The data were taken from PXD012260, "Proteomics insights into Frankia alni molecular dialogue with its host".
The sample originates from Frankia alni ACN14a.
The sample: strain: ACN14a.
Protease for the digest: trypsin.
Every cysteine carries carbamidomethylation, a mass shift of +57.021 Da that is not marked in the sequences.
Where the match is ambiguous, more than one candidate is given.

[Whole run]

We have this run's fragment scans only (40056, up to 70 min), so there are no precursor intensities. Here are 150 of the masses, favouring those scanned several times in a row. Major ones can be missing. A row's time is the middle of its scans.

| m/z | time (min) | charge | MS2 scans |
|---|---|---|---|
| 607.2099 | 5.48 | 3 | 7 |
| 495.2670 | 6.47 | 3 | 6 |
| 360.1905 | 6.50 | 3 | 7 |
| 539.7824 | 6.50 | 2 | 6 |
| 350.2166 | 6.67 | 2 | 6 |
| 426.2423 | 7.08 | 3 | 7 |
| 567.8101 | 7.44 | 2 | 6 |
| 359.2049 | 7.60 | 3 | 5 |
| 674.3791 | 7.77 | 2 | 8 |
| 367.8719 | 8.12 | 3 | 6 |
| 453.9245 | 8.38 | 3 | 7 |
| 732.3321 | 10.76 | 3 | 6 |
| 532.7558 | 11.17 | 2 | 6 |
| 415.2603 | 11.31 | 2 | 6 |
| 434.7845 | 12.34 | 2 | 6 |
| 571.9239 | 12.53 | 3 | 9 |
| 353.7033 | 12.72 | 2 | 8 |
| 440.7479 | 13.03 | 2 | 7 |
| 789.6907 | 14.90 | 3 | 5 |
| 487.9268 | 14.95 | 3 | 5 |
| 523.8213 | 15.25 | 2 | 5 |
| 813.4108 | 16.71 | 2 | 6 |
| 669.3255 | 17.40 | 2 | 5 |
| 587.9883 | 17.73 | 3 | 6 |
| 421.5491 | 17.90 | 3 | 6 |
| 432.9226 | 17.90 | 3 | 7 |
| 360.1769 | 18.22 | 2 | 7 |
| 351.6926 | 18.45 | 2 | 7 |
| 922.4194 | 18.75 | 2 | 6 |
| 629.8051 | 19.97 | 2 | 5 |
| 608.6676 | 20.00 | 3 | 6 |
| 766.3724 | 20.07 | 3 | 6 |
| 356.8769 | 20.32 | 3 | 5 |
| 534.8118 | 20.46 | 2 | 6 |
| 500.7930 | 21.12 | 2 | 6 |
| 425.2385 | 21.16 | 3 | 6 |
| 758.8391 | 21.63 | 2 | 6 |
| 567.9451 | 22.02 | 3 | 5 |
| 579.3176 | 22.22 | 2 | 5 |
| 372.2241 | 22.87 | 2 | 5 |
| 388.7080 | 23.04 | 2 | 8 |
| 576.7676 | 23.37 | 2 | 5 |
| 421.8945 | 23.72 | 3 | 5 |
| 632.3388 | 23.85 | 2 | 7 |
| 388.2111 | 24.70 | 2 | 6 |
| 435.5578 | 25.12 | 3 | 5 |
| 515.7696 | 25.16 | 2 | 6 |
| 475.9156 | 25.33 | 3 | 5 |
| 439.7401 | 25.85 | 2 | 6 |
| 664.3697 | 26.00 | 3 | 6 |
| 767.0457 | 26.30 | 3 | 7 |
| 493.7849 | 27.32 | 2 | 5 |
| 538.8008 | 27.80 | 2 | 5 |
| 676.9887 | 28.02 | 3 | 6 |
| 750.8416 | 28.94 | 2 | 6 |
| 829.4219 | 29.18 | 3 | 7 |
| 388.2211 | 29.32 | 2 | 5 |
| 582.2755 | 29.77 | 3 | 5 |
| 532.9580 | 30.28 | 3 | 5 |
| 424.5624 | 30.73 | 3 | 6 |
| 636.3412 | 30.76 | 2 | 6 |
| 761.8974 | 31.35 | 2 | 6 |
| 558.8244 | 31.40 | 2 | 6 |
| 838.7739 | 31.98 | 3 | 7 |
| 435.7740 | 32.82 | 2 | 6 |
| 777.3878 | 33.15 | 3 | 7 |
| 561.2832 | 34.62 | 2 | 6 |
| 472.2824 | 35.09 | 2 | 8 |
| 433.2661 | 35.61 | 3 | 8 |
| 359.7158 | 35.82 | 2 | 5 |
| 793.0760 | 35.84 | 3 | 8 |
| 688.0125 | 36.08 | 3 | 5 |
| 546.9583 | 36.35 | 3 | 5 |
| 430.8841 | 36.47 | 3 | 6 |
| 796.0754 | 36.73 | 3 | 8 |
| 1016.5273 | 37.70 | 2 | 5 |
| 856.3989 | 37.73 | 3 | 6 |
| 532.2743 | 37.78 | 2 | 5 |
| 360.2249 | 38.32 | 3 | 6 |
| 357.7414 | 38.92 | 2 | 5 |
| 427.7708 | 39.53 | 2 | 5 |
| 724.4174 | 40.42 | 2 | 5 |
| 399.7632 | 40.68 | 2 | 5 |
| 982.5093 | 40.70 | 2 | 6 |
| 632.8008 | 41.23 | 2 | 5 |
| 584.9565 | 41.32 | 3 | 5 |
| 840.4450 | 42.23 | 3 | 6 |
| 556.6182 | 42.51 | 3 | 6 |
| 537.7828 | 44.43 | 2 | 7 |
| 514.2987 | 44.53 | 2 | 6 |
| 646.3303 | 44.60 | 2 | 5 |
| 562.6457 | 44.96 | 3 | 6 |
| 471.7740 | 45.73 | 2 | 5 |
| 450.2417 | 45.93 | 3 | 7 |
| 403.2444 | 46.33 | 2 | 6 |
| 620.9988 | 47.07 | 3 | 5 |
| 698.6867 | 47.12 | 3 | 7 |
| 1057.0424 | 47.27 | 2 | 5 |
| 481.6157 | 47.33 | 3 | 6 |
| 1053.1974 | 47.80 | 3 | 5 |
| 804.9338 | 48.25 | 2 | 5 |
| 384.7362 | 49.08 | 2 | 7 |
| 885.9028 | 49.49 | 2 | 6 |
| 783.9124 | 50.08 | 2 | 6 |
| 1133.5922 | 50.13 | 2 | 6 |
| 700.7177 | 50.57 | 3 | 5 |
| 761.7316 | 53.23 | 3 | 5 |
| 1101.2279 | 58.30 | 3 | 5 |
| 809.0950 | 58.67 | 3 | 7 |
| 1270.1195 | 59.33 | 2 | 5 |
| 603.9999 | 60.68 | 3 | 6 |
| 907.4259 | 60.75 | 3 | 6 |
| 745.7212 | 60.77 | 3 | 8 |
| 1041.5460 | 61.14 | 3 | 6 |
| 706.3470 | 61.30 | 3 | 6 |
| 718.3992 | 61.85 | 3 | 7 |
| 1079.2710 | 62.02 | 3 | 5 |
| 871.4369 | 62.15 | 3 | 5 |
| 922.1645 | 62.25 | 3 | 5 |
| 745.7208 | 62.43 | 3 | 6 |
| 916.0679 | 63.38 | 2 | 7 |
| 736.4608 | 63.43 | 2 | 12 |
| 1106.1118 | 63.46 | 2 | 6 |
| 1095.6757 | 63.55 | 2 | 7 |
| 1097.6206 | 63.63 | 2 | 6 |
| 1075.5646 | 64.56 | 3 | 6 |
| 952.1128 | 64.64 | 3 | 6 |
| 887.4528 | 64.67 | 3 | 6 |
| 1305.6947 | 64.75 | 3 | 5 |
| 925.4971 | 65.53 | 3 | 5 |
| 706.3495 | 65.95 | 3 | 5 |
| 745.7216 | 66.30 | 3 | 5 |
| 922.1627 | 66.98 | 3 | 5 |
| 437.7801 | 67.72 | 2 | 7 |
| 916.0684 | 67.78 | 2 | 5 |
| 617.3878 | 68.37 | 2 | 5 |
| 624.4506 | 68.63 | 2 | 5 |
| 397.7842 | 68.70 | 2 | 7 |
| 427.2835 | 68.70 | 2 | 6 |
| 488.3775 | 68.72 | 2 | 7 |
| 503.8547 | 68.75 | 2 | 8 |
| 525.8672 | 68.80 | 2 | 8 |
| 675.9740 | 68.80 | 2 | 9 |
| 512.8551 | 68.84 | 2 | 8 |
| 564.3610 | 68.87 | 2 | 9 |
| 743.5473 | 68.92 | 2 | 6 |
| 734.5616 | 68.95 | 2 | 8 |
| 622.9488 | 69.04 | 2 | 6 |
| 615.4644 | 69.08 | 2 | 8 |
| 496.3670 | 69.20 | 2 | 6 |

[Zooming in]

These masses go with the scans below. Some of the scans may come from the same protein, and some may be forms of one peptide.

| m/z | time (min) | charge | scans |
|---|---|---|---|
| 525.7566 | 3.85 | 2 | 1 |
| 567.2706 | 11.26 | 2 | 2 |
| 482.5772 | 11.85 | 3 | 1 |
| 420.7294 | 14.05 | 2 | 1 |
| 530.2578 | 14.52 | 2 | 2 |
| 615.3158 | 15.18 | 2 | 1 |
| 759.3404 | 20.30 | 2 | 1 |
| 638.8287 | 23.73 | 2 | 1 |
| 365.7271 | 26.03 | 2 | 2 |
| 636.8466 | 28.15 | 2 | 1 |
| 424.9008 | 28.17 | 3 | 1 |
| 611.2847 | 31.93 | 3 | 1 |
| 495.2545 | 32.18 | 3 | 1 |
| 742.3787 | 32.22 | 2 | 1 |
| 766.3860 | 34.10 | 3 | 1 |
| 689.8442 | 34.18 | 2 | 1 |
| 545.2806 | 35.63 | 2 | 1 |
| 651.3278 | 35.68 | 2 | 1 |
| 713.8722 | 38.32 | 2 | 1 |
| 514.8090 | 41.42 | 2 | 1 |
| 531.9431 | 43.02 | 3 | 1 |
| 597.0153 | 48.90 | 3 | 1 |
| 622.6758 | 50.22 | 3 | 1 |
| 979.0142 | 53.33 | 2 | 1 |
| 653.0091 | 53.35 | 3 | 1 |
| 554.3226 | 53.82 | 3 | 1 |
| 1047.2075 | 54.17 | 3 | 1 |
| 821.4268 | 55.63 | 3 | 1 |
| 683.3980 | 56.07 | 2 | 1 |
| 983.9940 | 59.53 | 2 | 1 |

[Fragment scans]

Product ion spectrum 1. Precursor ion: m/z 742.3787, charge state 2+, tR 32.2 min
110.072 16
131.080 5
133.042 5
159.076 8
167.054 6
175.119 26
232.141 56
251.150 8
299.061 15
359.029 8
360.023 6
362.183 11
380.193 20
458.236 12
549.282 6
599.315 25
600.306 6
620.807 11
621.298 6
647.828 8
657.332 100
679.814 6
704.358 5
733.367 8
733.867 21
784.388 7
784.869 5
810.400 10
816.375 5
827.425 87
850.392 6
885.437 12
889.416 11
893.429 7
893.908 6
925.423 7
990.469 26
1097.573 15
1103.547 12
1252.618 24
Suggested sequence: RVEVDIDPAAADGR
Probability: 90%
Source protein: Aminopeptidase N (FRAAL1606, Q0RQB5)
Marked peaks:
175.119	y1 +R
232.141	y2 +G
657.332	y7
885.437	y9 +ID
599.315	b5
827.425	b7 +ID
1252.618	b12
810.400	b7-NH3
733.367	precursor-H2O²⁺
733.867	precursor-NH3²⁺

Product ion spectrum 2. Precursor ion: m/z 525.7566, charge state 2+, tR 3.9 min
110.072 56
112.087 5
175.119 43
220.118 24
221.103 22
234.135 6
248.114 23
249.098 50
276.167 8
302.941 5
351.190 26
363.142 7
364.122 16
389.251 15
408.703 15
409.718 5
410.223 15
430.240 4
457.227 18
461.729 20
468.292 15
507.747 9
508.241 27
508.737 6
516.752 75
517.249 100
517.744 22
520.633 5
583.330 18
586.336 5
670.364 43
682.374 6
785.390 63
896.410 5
Suggested sequence: QHDSGHLTR
Probability: 99%
Source protein: Hydrogenase (FRAAL6718, Q0RB47)
Marked peaks:
175.119	y1 +R
276.167	y2 +T
389.251	y3 +L
583.330	y5 +GH
670.364	y6 +S
785.390	y7 +D
461.729	y8²⁺ +H
248.114	b2-H2O
249.098	b2-NH3
363.142	b3-H2O
364.122	b3-NH3
516.752	precursor-H2O²⁺
517.249	precursor-NH3²⁺
110.072	imm(H)
112.087	imm(R-NH3)

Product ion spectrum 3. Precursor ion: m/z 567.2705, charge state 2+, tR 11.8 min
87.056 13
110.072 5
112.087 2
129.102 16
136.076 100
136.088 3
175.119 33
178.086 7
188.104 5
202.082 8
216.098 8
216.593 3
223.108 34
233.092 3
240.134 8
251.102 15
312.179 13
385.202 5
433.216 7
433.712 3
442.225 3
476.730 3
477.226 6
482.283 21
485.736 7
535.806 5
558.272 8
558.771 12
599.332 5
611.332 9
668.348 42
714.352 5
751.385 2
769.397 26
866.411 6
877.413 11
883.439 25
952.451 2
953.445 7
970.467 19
Suggested sequence: YSNTGEGLHR
Probability: 99%
Source protein: Aminopeptidase N (FRAAL1606, Q0RQB5)
Marked peaks:
175.119	y1 +R
312.179	y2 +H
482.283	y4 +GL
611.332	y5 +E
668.348	y6 +G
769.397	y7 +T
385.202	y7²⁺
883.439	y8 +N
442.225	y8²⁺
970.467	y9 +S
485.736	y9²⁺
251.102	b2 +YS
751.385	y7-H2O
866.411	y8-NH3
433.216	y8-H2O²⁺
433.712	y8-NH3²⁺
952.451	y9-H2O
953.445	y9-NH3
476.730	y9-H2O²⁺
477.226	y9-NH3²⁺
233.092	b2-H2O
223.108	a2
558.272	precursor-H2O²⁺
188.104	internal NT-CO
202.082	internal SN
216.098	internal NT
87.056	imm(N)
110.072	imm(H)
112.087	imm(R-NH3)
136.076	imm(Y)

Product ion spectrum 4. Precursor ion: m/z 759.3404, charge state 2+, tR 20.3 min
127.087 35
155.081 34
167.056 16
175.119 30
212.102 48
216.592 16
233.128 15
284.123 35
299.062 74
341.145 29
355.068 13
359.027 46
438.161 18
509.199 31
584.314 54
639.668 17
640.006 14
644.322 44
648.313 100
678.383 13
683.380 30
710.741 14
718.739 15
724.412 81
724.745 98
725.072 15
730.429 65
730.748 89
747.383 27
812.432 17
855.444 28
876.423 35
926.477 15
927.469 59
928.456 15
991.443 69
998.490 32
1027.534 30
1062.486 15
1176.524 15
Suggested sequence: unassigned

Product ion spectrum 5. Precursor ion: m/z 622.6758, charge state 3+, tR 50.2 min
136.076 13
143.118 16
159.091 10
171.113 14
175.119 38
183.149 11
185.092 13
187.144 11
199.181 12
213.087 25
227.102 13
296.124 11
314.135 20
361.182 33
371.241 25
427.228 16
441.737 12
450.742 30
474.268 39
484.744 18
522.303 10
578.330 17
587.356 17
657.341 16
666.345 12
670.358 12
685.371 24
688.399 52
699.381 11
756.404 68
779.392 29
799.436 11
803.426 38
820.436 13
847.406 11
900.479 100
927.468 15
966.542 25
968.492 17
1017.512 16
Suggested sequence: VALTHYAPIPDTLIGER
Probability: 99%
Source protein: Calcineurin-like phosphoesterase domain-containing protein (FRAAL0714, Q0RSS2)
Marked peaks:
175.119	y1 +R
361.182	y3 +GE
474.268	y4 +I
587.356	y5 +L
688.399	y6 +T
803.426	y7 +D
900.479	y8 +P
450.742	y8²⁺
171.113	b2 +VA
522.303	b5 +LTH
685.371	b6 +Y
756.404	b7 +A
427.228	b8²⁺ +P
966.542	b9 +I
441.737	y8-H2O²⁺
143.118	a2
185.092	internal PD-CO
213.087	internal PD
296.124	internal PDT-H2O
314.135	internal PDT
136.076	imm(Y)

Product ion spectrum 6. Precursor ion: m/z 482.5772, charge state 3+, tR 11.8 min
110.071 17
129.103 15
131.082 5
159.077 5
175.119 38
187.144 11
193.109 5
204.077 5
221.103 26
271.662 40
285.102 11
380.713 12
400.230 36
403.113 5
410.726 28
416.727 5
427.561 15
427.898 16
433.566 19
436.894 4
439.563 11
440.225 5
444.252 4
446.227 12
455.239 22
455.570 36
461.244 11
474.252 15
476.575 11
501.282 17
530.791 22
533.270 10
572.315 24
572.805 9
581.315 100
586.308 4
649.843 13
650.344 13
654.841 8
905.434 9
Suggested sequence: M(+15.99)HTLTRDEAVTR
Probability: 90%
Source protein: Aminopeptidase N (FRAAL1606, Q0RQB5)
Marked peaks:
175.119	y1 +R
474.252	y8²⁺
530.791	y9²⁺ +L
581.315	y10²⁺ +T
649.843	y11²⁺ +H
433.566	y11³⁺
285.102	b2 +M(+15.99)H
572.315	y10-H2O²⁺
572.805	y10-NH3²⁺
221.103	b2-CH4SO
461.244	precursor-CH4SO³⁺
476.575	precursor-H2O³⁺
110.071	imm(H)
650.344	y11²⁺+i

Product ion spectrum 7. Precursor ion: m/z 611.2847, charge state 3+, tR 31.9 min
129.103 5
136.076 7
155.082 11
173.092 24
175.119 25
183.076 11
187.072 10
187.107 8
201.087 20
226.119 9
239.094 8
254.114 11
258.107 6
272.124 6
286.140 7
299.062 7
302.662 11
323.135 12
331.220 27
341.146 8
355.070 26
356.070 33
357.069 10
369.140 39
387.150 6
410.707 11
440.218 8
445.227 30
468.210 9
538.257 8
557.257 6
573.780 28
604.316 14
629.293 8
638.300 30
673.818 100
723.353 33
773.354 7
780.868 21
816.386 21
Suggested sequence: EAADVAEAADVADSADRR
Probability: 99%
Source protein: Hydrogenase (FRAAL6718, Q0RB47)
Marked peaks:
175.119	y1 +R
331.220	y2 +R
604.316	y5 +SAD
302.662	y5²⁺
445.227	y8²⁺ +VAD
538.257	y10²⁺ +AD
573.780	y11²⁺ +A
638.300	y12²⁺ +E
673.818	y13²⁺ +A
723.353	y14²⁺ +V
780.868	y15²⁺ +D
816.386	y16²⁺ +A
201.087	b2 +EA
272.124	b3 +A
387.150	b4 +D
557.257	b6 +VA
773.354	y7-NH3
629.293	y12-H2O²⁺
183.076	b2-H2O
254.114	b3-H2O
369.140	b4-H2O
468.210	b5-H2O
173.092	a2
187.072	internal AD
258.107	internal AAD
286.140	internal ADV

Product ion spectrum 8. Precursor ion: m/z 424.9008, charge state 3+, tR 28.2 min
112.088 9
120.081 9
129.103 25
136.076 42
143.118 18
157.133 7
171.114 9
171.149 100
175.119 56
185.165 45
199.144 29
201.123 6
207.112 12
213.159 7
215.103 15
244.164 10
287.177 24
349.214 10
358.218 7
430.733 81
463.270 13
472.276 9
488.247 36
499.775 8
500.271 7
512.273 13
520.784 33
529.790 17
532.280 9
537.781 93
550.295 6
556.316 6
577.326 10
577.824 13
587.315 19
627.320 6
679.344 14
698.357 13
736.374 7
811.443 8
Suggested sequence: VVVDATDELRR
Probability: 99%
Source protein: Aminopeptidase N (FRAAL1606, Q0RQB5)
Marked peaks:
175.119	y1 +R
287.177	y4²⁺ +ELR
430.733	y7²⁺ +ATD
488.247	y8²⁺ +D
537.781	y9²⁺ +V
587.315	y10²⁺ +V
199.144	b2 +VV
556.316	y4-NH3
171.149	a2
215.103	internal VD
112.088	imm(R-NH3)

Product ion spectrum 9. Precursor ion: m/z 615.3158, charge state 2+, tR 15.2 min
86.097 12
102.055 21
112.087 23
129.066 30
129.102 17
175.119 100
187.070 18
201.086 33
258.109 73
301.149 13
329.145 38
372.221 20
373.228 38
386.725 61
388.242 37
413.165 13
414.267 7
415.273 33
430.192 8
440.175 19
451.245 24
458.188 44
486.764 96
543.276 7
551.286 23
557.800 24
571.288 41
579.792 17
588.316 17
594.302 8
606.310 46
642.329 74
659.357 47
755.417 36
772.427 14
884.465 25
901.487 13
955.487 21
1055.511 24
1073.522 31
Suggested sequence: AGEAEIAAEGRR
Probability: 99%
Source protein: Aminopeptidase N (FRAAL1606, Q0RQB5)
Marked peaks:
175.119	y1 +R
388.242	y3 +GR
588.316	y5 +AE
659.357	y6 +A
386.725	y7²⁺ +I
901.487	y8 +E
451.245	y8²⁺
486.764	y9²⁺ +A
551.286	y10²⁺ +E
579.792	y11²⁺ +G
129.066	b2 +AG
258.109	b3 +E
329.145	b4 +A
458.188	b5 +E
1055.511	b11
642.329	y6-NH3
755.417	y7-NH3
884.465	y8-NH3
955.487	y9-NH3
440.175	b5-H2O
301.149	a4
430.192	a5
606.310	precursor-H2O²⁺
187.070	internal GE
201.086	internal EA
86.097	imm(L/I)
102.055	imm(E)
112.087	imm(R-NH3)

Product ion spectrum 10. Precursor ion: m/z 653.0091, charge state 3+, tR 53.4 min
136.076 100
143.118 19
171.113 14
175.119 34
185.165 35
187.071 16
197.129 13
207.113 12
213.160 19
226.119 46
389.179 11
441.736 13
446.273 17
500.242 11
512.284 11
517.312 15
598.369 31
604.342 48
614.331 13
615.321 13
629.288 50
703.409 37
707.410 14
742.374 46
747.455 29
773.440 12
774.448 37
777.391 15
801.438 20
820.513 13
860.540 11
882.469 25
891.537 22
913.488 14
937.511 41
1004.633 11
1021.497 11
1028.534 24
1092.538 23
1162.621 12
Suggested sequence: QIATFAYPQYAVSAGTLR
Probability: 90%
Source protein: Aminopeptidase N (FRAAL1606, Q0RQB5)
Marked peaks:
175.119	y1 +R
446.273	y4 +GTL
517.312	y5 +A
604.342	y6 +S
703.409	y7 +V
774.448	y8 +A
937.511	y9 +Y
1162.621	y11 +PQ
614.331	b6-H2O
777.391	b7-H2O
389.179	internal YPQ
136.076	imm(Y)

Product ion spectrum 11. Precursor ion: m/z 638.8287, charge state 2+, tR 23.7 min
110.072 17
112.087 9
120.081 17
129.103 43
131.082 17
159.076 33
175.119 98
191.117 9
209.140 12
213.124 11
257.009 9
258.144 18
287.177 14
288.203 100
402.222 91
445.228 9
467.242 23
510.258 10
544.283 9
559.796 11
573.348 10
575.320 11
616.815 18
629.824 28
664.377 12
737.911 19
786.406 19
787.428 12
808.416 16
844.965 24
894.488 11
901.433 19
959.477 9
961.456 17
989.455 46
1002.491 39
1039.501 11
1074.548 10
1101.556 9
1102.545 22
Suggested sequence: SAVTDTERELR
Probability: 99%
Source protein: Aminopeptidase N (FRAAL1606, Q0RQB5)
Marked peaks:
175.119	y1 +R
288.203	y2 +L
573.348	y4 +RE
402.222	y6²⁺ +TE
510.258	y8²⁺ +TD
559.796	y9²⁺ +V
159.076	b2 +SA
258.144	b3 +V
989.455	b9
1102.545	b10 +L
786.406	y6-NH3
901.433	y7-NH3
1002.491	y8-NH3
1101.556	y9-NH3
131.082	a2
961.456	a9
1074.548	a10
629.824	precursor-H2O²⁺
112.087	imm(R-NH3)

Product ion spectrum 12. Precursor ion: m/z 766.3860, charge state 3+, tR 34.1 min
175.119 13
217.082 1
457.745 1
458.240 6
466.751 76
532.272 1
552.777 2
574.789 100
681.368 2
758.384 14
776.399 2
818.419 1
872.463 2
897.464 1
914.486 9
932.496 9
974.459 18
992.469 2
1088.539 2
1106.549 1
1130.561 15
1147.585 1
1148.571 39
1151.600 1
Suggested sequence: not identified

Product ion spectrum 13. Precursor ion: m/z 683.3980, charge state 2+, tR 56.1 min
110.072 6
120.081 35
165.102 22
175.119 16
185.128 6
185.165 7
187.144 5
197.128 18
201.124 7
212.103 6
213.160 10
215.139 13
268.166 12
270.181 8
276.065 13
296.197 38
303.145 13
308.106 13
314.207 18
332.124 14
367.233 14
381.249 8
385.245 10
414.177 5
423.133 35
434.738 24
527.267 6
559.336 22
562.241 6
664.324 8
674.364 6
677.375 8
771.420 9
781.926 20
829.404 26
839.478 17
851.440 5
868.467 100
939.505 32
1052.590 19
Suggested sequence: LTVLAPPDWVVR
Probability: 99%
Source protein: Aminopeptidase N (FRAAL1606, Q0RQB5)
Marked peaks:
175.119	y1 +R
559.336	y4 +WVV
674.364	y5 +D
771.420	y6 +P
868.467	y7 +P
434.738	y7²⁺
939.505	y8 +A
1052.590	y9 +L
215.139	b2 +LT
314.207	b3 +V
851.440	y7-NH3
197.128	b2-H2O
296.197	b3-H2O
187.144	a2
185.128	internal LA
185.165	internal VL-CO
201.124	internal TV
213.160	internal VL
381.249	internal VLAP
385.245	internal TVLA

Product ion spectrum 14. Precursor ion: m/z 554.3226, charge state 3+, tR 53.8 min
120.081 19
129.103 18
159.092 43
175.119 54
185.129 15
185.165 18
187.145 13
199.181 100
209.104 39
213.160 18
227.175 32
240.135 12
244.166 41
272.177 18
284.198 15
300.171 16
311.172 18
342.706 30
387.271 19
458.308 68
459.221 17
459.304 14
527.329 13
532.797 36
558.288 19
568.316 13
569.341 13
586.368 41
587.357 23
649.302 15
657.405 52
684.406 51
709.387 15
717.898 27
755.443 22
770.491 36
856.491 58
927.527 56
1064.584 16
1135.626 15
Suggested sequence: LLWLAHATAPEGLLR
Probability: 99%
Source protein: Glutamate 5-kinase (proB, Q0RPF5)
Marked peaks:
175.119	y1 +R
458.308	y4 +GLL
587.357	y5 +E
684.406	y6 +P
342.706	y6²⁺
755.443	y7 +A
856.491	y8 +T
927.527	y9 +A
1064.584	y10 +H
532.797	y10²⁺
1135.626	y11 +A
568.316	y11²⁺
717.898	y13²⁺ +WL
227.175	b2 +LL
569.341	y5-H2O
709.387	y13-NH3²⁺
199.181	a2
185.129	internal LA
209.104	internal AH
272.177	internal LW-CO
284.198	internal GLL
300.171	internal LW
159.092	imm(W)

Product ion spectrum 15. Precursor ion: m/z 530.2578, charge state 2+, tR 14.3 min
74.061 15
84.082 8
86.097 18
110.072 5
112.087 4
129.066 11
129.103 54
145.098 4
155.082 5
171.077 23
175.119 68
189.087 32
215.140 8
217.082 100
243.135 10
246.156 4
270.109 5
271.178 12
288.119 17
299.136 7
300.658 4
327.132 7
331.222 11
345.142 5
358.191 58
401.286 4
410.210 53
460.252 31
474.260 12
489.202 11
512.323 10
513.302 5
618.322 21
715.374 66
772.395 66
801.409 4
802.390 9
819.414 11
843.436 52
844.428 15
Suggested sequence: TDAGPSAGVER
Probability: 99%
Source protein: Uncharacterized protein (FRAAL0044, Q0RUL2)
Marked peaks:
175.119	y1 +R
460.252	y4 +GVE
618.322	y6 +SA
715.374	y7 +P
358.191	y7²⁺
772.395	y8 +G
843.436	y9 +A
217.082	b2 +TD
288.119	b3 +A
345.142	b4 +G
300.658	y6-H2O²⁺
270.109	b3-H2O
327.132	b4-H2O
74.061	a1
189.087	a2
129.066	internal AG
155.082	internal GP
112.087	imm(R-NH3)

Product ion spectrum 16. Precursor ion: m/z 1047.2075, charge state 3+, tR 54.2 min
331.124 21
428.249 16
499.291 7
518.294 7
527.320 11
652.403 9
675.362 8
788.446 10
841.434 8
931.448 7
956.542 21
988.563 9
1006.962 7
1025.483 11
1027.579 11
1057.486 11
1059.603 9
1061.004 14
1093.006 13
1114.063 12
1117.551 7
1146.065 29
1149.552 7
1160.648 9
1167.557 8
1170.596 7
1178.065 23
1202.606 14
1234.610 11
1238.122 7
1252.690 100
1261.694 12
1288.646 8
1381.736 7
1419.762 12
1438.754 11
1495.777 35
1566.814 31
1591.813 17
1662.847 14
Suggested sequence: no reliable match
Some peaks fit a peptide that may have been co-isolated: TNDVAGDGTTTATVLAQAMVR (2+, m/z 1046.52): b3 331.124, y6 675.362, y7 788.446, y9 988.563, y10 1059.603, y11 1160.648, y12 1261.694, y14 1419.762, y16 1591.813, y17 1662.847

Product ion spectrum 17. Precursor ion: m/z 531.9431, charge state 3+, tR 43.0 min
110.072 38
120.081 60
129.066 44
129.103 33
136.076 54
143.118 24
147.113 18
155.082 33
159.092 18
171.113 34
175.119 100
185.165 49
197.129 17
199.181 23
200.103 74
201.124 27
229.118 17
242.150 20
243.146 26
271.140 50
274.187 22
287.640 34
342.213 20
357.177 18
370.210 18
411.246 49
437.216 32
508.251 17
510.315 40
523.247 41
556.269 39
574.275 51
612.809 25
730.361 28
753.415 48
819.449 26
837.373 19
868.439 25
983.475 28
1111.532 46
Suggested sequence: AGAAVLGADDGWVHVR
Probability: 99%
Source protein: Hydrogenase (FRAAL6718, Q0RB47)
Marked peaks:
175.119	y1 +R
274.187	y2 +V
411.246	y3 +H
510.315	y4 +V
753.415	y6 +GW
868.439	y7 +D
983.475	y8 +D
1111.532	y10 +GA
556.269	y10²⁺
612.809	y11²⁺ +L
129.066	b2 +AG
200.103	b3 +A
271.140	b4 +A
370.210	b5 +V
243.146	a4
342.213	a5
143.118	internal AV-CO
171.113	internal AV
242.150	internal AAV
357.177	internal LGAD
110.072	imm(H)
159.092	imm(W)

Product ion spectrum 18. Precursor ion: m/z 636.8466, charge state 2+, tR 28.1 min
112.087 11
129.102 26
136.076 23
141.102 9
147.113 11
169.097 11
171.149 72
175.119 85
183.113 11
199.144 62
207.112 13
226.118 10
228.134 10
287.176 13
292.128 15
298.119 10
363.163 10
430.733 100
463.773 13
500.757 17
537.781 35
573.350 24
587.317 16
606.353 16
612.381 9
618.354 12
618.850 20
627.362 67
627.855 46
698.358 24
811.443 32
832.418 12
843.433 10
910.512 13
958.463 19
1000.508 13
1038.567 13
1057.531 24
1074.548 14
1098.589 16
The same neutral mass as scan 8, in a different charge state and at about the same time. Shared peaks include scan 8's b2, y1, y7²⁺, y9²⁺ and y10²⁺.
Suggested sequence: VVVDATDELRR
Probability: 99%
Source protein: Aminopeptidase N (FRAAL1606, Q0RQB5)
Marked peaks:
175.119	y1 +R
573.350	y4 +ELR
430.733	y7²⁺ +ATD
1074.548	y9 +VD
537.781	y9²⁺
587.317	y10²⁺ +V
199.144	b2 +VV
1098.589	b10
843.433	y7-NH3
958.463	y8-NH3
1057.531	y9-NH3
171.149	a2
112.087	imm(R-NH3)

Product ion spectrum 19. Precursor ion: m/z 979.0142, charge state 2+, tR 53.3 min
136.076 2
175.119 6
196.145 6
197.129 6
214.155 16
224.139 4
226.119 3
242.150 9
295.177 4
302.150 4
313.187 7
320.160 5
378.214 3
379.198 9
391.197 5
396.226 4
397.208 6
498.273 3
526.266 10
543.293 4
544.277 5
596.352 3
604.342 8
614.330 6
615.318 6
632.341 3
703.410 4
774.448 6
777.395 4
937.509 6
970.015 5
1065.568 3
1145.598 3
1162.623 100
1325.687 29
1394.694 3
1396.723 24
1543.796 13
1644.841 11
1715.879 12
The same neutral mass as scan 10, in a different charge state and at about the same time. The peaks in common include that scan's y1, y6, y7, y8, y9 and y11.
Suggested sequence: QIATFAYPQYAVSAGTLR
Probability: 99%
Source protein: Aminopeptidase N (FRAAL1606, Q0RQB5)
Marked peaks:
175.119	y1 +R
604.342	y6
703.410	y7 +V
774.448	y8 +A
937.509	y9 +Y
1065.568	y10 +Q
1162.623	y11 +P
1325.687	y12 +Y
1396.723	y13 +A
1543.796	y14 +F
1644.841	y15 +T
1715.879	y16 +A
242.150	b2 +QI
313.187	b3 +A
632.341	b6 +TFA
1145.598	y11-NH3
224.139	b2-H2O
295.177	b3-H2O
396.226	b4-H2O
397.208	b4-NH3
543.293	b5-H2O
544.277	b5-NH3
614.330	b6-H2O
615.318	b6-NH3
777.395	b7-H2O
214.155	a2
970.015	precursor-H2O²⁺
226.119	internal PQ
302.150	internal ATF-H2O
320.160	internal ATF
391.197	internal ATFA
136.076	imm(Y)

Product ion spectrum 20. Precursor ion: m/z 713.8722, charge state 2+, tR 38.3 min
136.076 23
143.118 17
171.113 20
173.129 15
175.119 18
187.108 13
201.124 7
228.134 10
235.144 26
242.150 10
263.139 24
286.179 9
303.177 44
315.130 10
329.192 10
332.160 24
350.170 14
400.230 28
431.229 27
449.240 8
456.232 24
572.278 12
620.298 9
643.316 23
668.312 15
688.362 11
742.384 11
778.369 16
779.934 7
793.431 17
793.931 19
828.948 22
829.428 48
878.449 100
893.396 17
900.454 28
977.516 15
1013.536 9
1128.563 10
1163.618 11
Suggested sequence: VAGADLASVAGDAPGR
Probability: 90%
Source protein: Uncharacterized protein (FRAAL0044, Q0RUL2)
Marked peaks:
175.119	y1 +R
329.192	y3 +PG
400.230	y4 +A
572.278	y6 +GD
643.316	y7 +A
742.384	y8 +V
900.454	y10 +AS
1013.536	y11 +L
1128.563	y12 +D
171.113	b2 +VA
228.134	b3 +G
620.298	y14-NH3²⁺
143.118	a2
315.130	internal AGAD

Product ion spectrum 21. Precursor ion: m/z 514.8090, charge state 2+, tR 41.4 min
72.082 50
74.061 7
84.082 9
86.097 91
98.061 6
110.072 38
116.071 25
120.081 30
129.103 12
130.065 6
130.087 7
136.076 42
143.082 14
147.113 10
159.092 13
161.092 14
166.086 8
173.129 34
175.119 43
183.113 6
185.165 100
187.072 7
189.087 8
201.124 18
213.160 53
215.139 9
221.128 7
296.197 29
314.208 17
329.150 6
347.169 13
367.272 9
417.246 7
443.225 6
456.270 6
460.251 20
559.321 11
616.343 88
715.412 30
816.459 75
Suggested sequence: VLTVGVIGDR
Probability: 99%
Source protein: Hydrogenase (FRAAL6718, Q0RB47)
Marked peaks:
175.119	y1 +R
347.169	y3 +GD
460.251	y4 +I
559.321	y5 +V
616.343	y6 +G
715.412	y7 +V
816.459	y8 +T
213.160	b2 +VL
314.208	b3 +T
443.225	y4-NH3
456.270	y9-H2O²⁺
296.197	b3-H2O
185.165	a2
173.129	internal TV-CO
183.113	internal TV-H2O
201.124	internal TV
215.139	internal LT
72.082	imm(V)
74.061	imm(T)
86.097	imm(L/I)

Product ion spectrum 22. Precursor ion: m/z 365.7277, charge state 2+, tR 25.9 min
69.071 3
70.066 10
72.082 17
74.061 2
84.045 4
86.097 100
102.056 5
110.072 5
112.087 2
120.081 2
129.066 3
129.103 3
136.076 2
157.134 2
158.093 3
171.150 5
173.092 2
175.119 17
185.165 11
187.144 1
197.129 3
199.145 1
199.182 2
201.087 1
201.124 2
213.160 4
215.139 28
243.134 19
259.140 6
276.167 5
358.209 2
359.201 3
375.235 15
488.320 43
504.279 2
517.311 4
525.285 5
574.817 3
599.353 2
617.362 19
Suggested sequence: no confident match

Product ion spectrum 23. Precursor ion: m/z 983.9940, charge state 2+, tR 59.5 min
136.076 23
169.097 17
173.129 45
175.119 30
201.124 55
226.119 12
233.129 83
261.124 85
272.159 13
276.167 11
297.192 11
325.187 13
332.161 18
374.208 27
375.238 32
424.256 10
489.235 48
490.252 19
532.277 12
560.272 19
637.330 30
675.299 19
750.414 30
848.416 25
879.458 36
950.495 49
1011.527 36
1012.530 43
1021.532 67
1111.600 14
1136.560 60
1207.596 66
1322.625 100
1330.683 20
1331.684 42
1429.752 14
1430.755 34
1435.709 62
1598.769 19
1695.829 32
Suggested sequence: SLAPYLDADAAEIFDVTR
Probability: 99%
Source protein: Aminopeptidase N (FRAAL1606, Q0RQB5)
Marked peaks:
175.119	y1 +R
276.167	y2 +T
375.238	y3 +V
637.330	y5 +FD
750.414	y6 +I
879.458	y7 +E
950.495	y8 +A
1021.532	y9 +A
1136.560	y10 +D
1207.596	y11 +A
1322.625	y12 +D
1435.709	y13 +L
1598.769	y14 +Y
1695.829	y15 +P
848.416	y15²⁺
201.124	b2 +SL
272.159	b3 +A
532.277	b5 +PY
560.272	y10-NH3²⁺
173.129	a2
169.097	internal AP
233.129	internal PY-CO
261.124	internal PY
332.161	internal APY
374.208	internal PYL
489.235	internal PYLD
675.299	internal PYLDAD
136.076	imm(Y)

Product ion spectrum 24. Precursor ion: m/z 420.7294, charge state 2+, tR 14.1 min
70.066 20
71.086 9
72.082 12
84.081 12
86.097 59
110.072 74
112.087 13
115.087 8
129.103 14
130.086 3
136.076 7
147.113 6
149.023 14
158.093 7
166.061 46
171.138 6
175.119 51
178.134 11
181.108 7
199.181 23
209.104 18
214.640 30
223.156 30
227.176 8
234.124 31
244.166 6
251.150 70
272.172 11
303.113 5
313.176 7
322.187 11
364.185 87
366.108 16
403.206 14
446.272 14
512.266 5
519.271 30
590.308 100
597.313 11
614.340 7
Suggested sequence: LHAACLR
Probability: 98%
Source protein: Aminopeptidase N (FRAAL1606, Q0RQB5)
Marked peaks:
175.119	y1 +R
519.271	y4 +ACL
590.308	y5 +A
364.185	y6²⁺ +H
251.150	b2 +LH
322.187	b3 +A
158.093	y1-NH3
223.156	a2
181.108	internal HA-CO
209.104	internal HA
303.113	internal AAC
86.097	imm(L/I)
110.072	imm(H)
112.087	imm(R-NH3)

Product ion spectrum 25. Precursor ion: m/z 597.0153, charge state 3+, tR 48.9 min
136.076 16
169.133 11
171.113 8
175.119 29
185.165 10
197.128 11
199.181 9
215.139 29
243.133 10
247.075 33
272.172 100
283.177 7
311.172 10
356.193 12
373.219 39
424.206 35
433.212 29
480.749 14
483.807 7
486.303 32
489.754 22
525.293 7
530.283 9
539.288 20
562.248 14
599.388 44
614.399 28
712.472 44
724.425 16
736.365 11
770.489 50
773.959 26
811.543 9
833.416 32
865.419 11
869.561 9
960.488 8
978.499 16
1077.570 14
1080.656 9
Suggested sequence: EIVHRDDLVLLLPTR
Probability: 99%
Source protein: Glutamate 5-kinase (proB, Q0RPF5)
Marked peaks:
175.119	y1 +R
373.219	y3 +PT
486.303	y4 +L
599.388	y5 +L
712.472	y6 +L
811.543	y7 +V
724.425	y12²⁺
773.959	y13²⁺ +V
243.133	b2 +EI
865.419	b7
433.212	b7²⁺
978.499	b8 +L
489.754	b8²⁺
1077.570	b9 +V
539.288	b9²⁺
356.193	y3-NH3
424.206	b7-H2O²⁺
960.488	b8-H2O
480.749	b8-H2O²⁺
530.283	b9-H2O²⁺
215.139	a2

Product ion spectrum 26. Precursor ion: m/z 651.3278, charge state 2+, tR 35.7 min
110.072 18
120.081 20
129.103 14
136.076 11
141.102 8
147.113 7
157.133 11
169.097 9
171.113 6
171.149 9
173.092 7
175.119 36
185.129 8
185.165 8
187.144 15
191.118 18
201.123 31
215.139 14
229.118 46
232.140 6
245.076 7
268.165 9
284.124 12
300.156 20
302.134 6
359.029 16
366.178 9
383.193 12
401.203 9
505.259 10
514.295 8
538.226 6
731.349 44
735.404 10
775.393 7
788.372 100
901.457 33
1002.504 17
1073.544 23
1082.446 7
Suggested sequence: VEATLGPEMAAGR
Probability: 99%
Source protein: Hydrogenase (FRAAL6718, Q0RB47)
Marked peaks:
175.119	y1 +R
232.140	y2 +G
505.259	y5 +MAA
731.349	y7 +PE
366.178	y7²⁺
788.372	y8 +G
901.457	y9 +L
1002.504	y10 +T
1073.544	y11 +A
229.118	b2 +VE
300.156	b3 +A
401.203	b4 +T
383.193	b4-H2O
201.123	a2
171.113	internal LG
173.092	internal AT
187.144	internal TL-CO
215.139	internal TL
268.165	internal LGP
284.124	internal GPE
302.134	internal EAT

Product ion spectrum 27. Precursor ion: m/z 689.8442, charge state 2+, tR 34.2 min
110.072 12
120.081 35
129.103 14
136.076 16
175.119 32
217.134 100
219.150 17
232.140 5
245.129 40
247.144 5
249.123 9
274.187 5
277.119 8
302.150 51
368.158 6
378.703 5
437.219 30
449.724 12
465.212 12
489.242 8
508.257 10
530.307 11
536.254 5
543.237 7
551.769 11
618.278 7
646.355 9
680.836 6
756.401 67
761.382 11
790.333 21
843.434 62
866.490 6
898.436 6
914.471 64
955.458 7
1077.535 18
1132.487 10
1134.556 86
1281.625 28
Suggested sequence: no reliable match

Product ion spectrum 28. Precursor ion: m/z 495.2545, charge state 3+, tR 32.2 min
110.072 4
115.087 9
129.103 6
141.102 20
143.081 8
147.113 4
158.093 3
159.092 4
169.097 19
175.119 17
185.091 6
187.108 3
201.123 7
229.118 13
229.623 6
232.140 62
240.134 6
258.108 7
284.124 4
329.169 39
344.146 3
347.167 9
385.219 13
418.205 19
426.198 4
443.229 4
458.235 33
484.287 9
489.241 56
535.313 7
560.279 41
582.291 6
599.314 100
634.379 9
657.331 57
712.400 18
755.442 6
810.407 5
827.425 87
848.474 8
Same neutral mass as scan 1, in a different charge state and at about the same time. The peaks in common include scan 1's b5, b7, y1, y2 and y7.
Suggested sequence: RVEVDIDPAAADGR
Probability: 99%
Source protein: Aminopeptidase N (FRAAL1606, Q0RQB5)
Marked peaks:
175.119	y1 +R
232.140	y2 +G
347.167	y3 +D
418.205	y4 +A
489.241	y5 +A
560.279	y6 +A
657.331	y7 +P
329.169	y7²⁺
443.229	y9²⁺ +ID
385.219	b3 +RVE
484.287	b4 +V
599.314	b5 +D
712.400	b6 +I
827.425	b7 +D
158.093	y1-NH3
582.291	b5-NH3
115.087	internal AA-CO
141.102	internal PA-CO
143.081	internal AA
169.097	internal PA
201.123	internal VE-CO
229.118	internal VE
240.134	internal PAA
258.108	internal AAD
284.124	internal DPA
344.146	internal EVD
426.198	internal PAAAD

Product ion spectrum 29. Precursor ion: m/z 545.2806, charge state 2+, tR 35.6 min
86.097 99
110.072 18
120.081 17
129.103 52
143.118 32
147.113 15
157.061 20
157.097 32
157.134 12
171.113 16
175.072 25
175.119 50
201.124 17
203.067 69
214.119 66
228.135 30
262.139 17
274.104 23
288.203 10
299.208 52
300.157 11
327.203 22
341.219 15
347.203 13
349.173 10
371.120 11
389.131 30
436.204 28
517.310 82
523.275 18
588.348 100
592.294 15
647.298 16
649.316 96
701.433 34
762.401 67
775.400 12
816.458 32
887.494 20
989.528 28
Suggested sequence: SDADLAGLTAR
Probability: 99%
Source protein: Glutamate 5-kinase (proB, Q0RPF5)
Marked peaks:
175.119	y1 +R
347.203	y3 +TA
517.310	y5 +GL
588.348	y6 +A
701.433	y7 +L
816.458	y8 +D
887.494	y9 +A
203.067	b2 +SD
274.104	b3 +A
389.131	b4 +D
371.120	b4-H2O
175.072	a2
143.118	internal GL-CO
171.113	internal GL
300.157	internal ADL
86.097	imm(L/I)

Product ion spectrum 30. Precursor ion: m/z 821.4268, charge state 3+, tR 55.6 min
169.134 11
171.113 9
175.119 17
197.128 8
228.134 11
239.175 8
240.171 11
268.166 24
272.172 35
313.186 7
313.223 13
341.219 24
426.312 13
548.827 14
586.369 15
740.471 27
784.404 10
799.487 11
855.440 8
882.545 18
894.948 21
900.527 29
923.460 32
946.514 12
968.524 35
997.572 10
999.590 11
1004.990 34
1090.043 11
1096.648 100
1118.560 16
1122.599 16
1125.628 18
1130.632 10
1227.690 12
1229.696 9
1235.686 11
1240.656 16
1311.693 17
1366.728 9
Suggested sequence: LGIGIYGPADGHADGADAAPIELLR
Probability: 99%
Source protein: Aminopeptidase N (FRAAL1606, Q0RQB5)
Marked peaks:
175.119	y1 +R
740.471	y6
882.545	y8 +AA
997.572	y9 +D
1125.628	y11 +GA
1240.656	y12 +D
1311.693	y13 +A
894.948	y18²⁺
923.460	y19²⁺ +G
1004.990	y20²⁺ +Y
1090.043	y22²⁺ +GI
171.113	b2 +LG
341.219	b4 +IG
313.223	a4
228.134	internal GIG

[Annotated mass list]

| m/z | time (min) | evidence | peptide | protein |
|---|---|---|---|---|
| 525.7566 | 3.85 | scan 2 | QHDSGHLTR | Hydrogenase (Q0RB47) |
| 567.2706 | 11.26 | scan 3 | YSNTGEGLHR | Aminopeptidase N (Q0RQB5) |
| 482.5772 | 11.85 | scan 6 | M(+15.99)HTLTRDEAVTR | Aminopeptidase N (Q0RQB5) |
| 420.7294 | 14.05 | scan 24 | LHAACLR | Aminopeptidase N (Q0RQB5) |
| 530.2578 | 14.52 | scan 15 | TDAGPSAGVER | Uncharacterized protein (Q0RUL2) |
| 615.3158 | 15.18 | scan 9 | AGEAEIAAEGRR | Aminopeptidase N (Q0RQB5) |
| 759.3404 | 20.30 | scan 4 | not assigned | - |
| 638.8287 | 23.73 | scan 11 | SAVTDTERELR | Aminopeptidase N (Q0RQB5) |
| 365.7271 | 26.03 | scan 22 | not assigned | - |
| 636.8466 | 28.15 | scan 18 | VVVDATDELRR | Aminopeptidase N (Q0RQB5) |
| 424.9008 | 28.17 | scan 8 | VVVDATDELRR | Aminopeptidase N (Q0RQB5) |
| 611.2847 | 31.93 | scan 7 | EAADVAEAADVADSADRR | Hydrogenase (Q0RB47) |
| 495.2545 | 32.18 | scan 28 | RVEVDIDPAAADGR | Aminopeptidase N (Q0RQB5) |
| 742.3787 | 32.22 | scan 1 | RVEVDIDPAAADGR | Aminopeptidase N (Q0RQB5) |
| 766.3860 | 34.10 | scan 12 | not assigned | - |
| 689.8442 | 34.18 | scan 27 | not assigned | - |
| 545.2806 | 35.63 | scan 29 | SDADLAGLTAR | proB |
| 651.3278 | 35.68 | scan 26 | VEATLGPEMAAGR | Hydrogenase (Q0RB47) |
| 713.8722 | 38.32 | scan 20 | VAGADLASVAGDAPGR | Uncharacterized protein (Q0RUL2) |
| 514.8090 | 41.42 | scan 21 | VLTVGVIGDR | Hydrogenase (Q0RB47) |
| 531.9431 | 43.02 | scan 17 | AGAAVLGADDGWVHVR | Hydrogenase (Q0RB47) |
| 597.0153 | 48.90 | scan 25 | EIVHRDDLVLLLPTR | proB |
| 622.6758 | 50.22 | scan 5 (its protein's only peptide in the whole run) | VALTHYAPIPDTLIGER | Calcineurin-like phosphoesterase domain-containing protein (Q0RSS2) (rests on one peptide) |
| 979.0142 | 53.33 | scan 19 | QIATFAYPQYAVSAGTLR | Aminopeptidase N (Q0RQB5) |
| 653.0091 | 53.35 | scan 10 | QIATFAYPQYAVSAGTLR | Aminopeptidase N (Q0RQB5) |
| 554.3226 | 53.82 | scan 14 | LLWLAHATAPEGLLR | proB |
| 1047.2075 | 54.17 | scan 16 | not assigned | - |
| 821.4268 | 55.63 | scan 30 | LGIGIYGPADGHADGADAAPIELLR | Aminopeptidase N (Q0RQB5) |
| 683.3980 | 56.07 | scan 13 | LTVLAPPDWVVR | Aminopeptidase N (Q0RQB5) |
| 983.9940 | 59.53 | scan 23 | SLAPYLDADAAEIFDVTR | Aminopeptidase N (Q0RQB5) |

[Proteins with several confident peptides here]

- Scans 1, 3, 6, 8, 9, 10, 11, 13, 18, 19, 23, 24, 28 and 30: 11 peptides of Aminopeptidase N (FRAAL1606, Q0RQB5). These scans cover residues 1-12, 120-129, 167-178, 230-247, 295-305, 499-537, 653-659, 723-734, 816-833 and 851-861 of its 869 residues.
- Scans 2, 7, 17, 21 and 26: 5 peptides of Hydrogenase (FRAAL6718, Q0RB47). These scans cover residues 139-172, 247-256, 281-289 and 359-371 of its 425 residues.
- Scans 14, 25 and 29: 3 peptides of Glutamate 5-kinase (proB, Q0RPF5). These scans cover residues 189-199, 260-274 and 352-366 of its 366 residues.
- Scans 15 and 20: 2 peptides of Uncharacterized protein (FRAAL0044, Q0RUL2). These scans cover residues 108-118 and 217-232 of its 232 residues.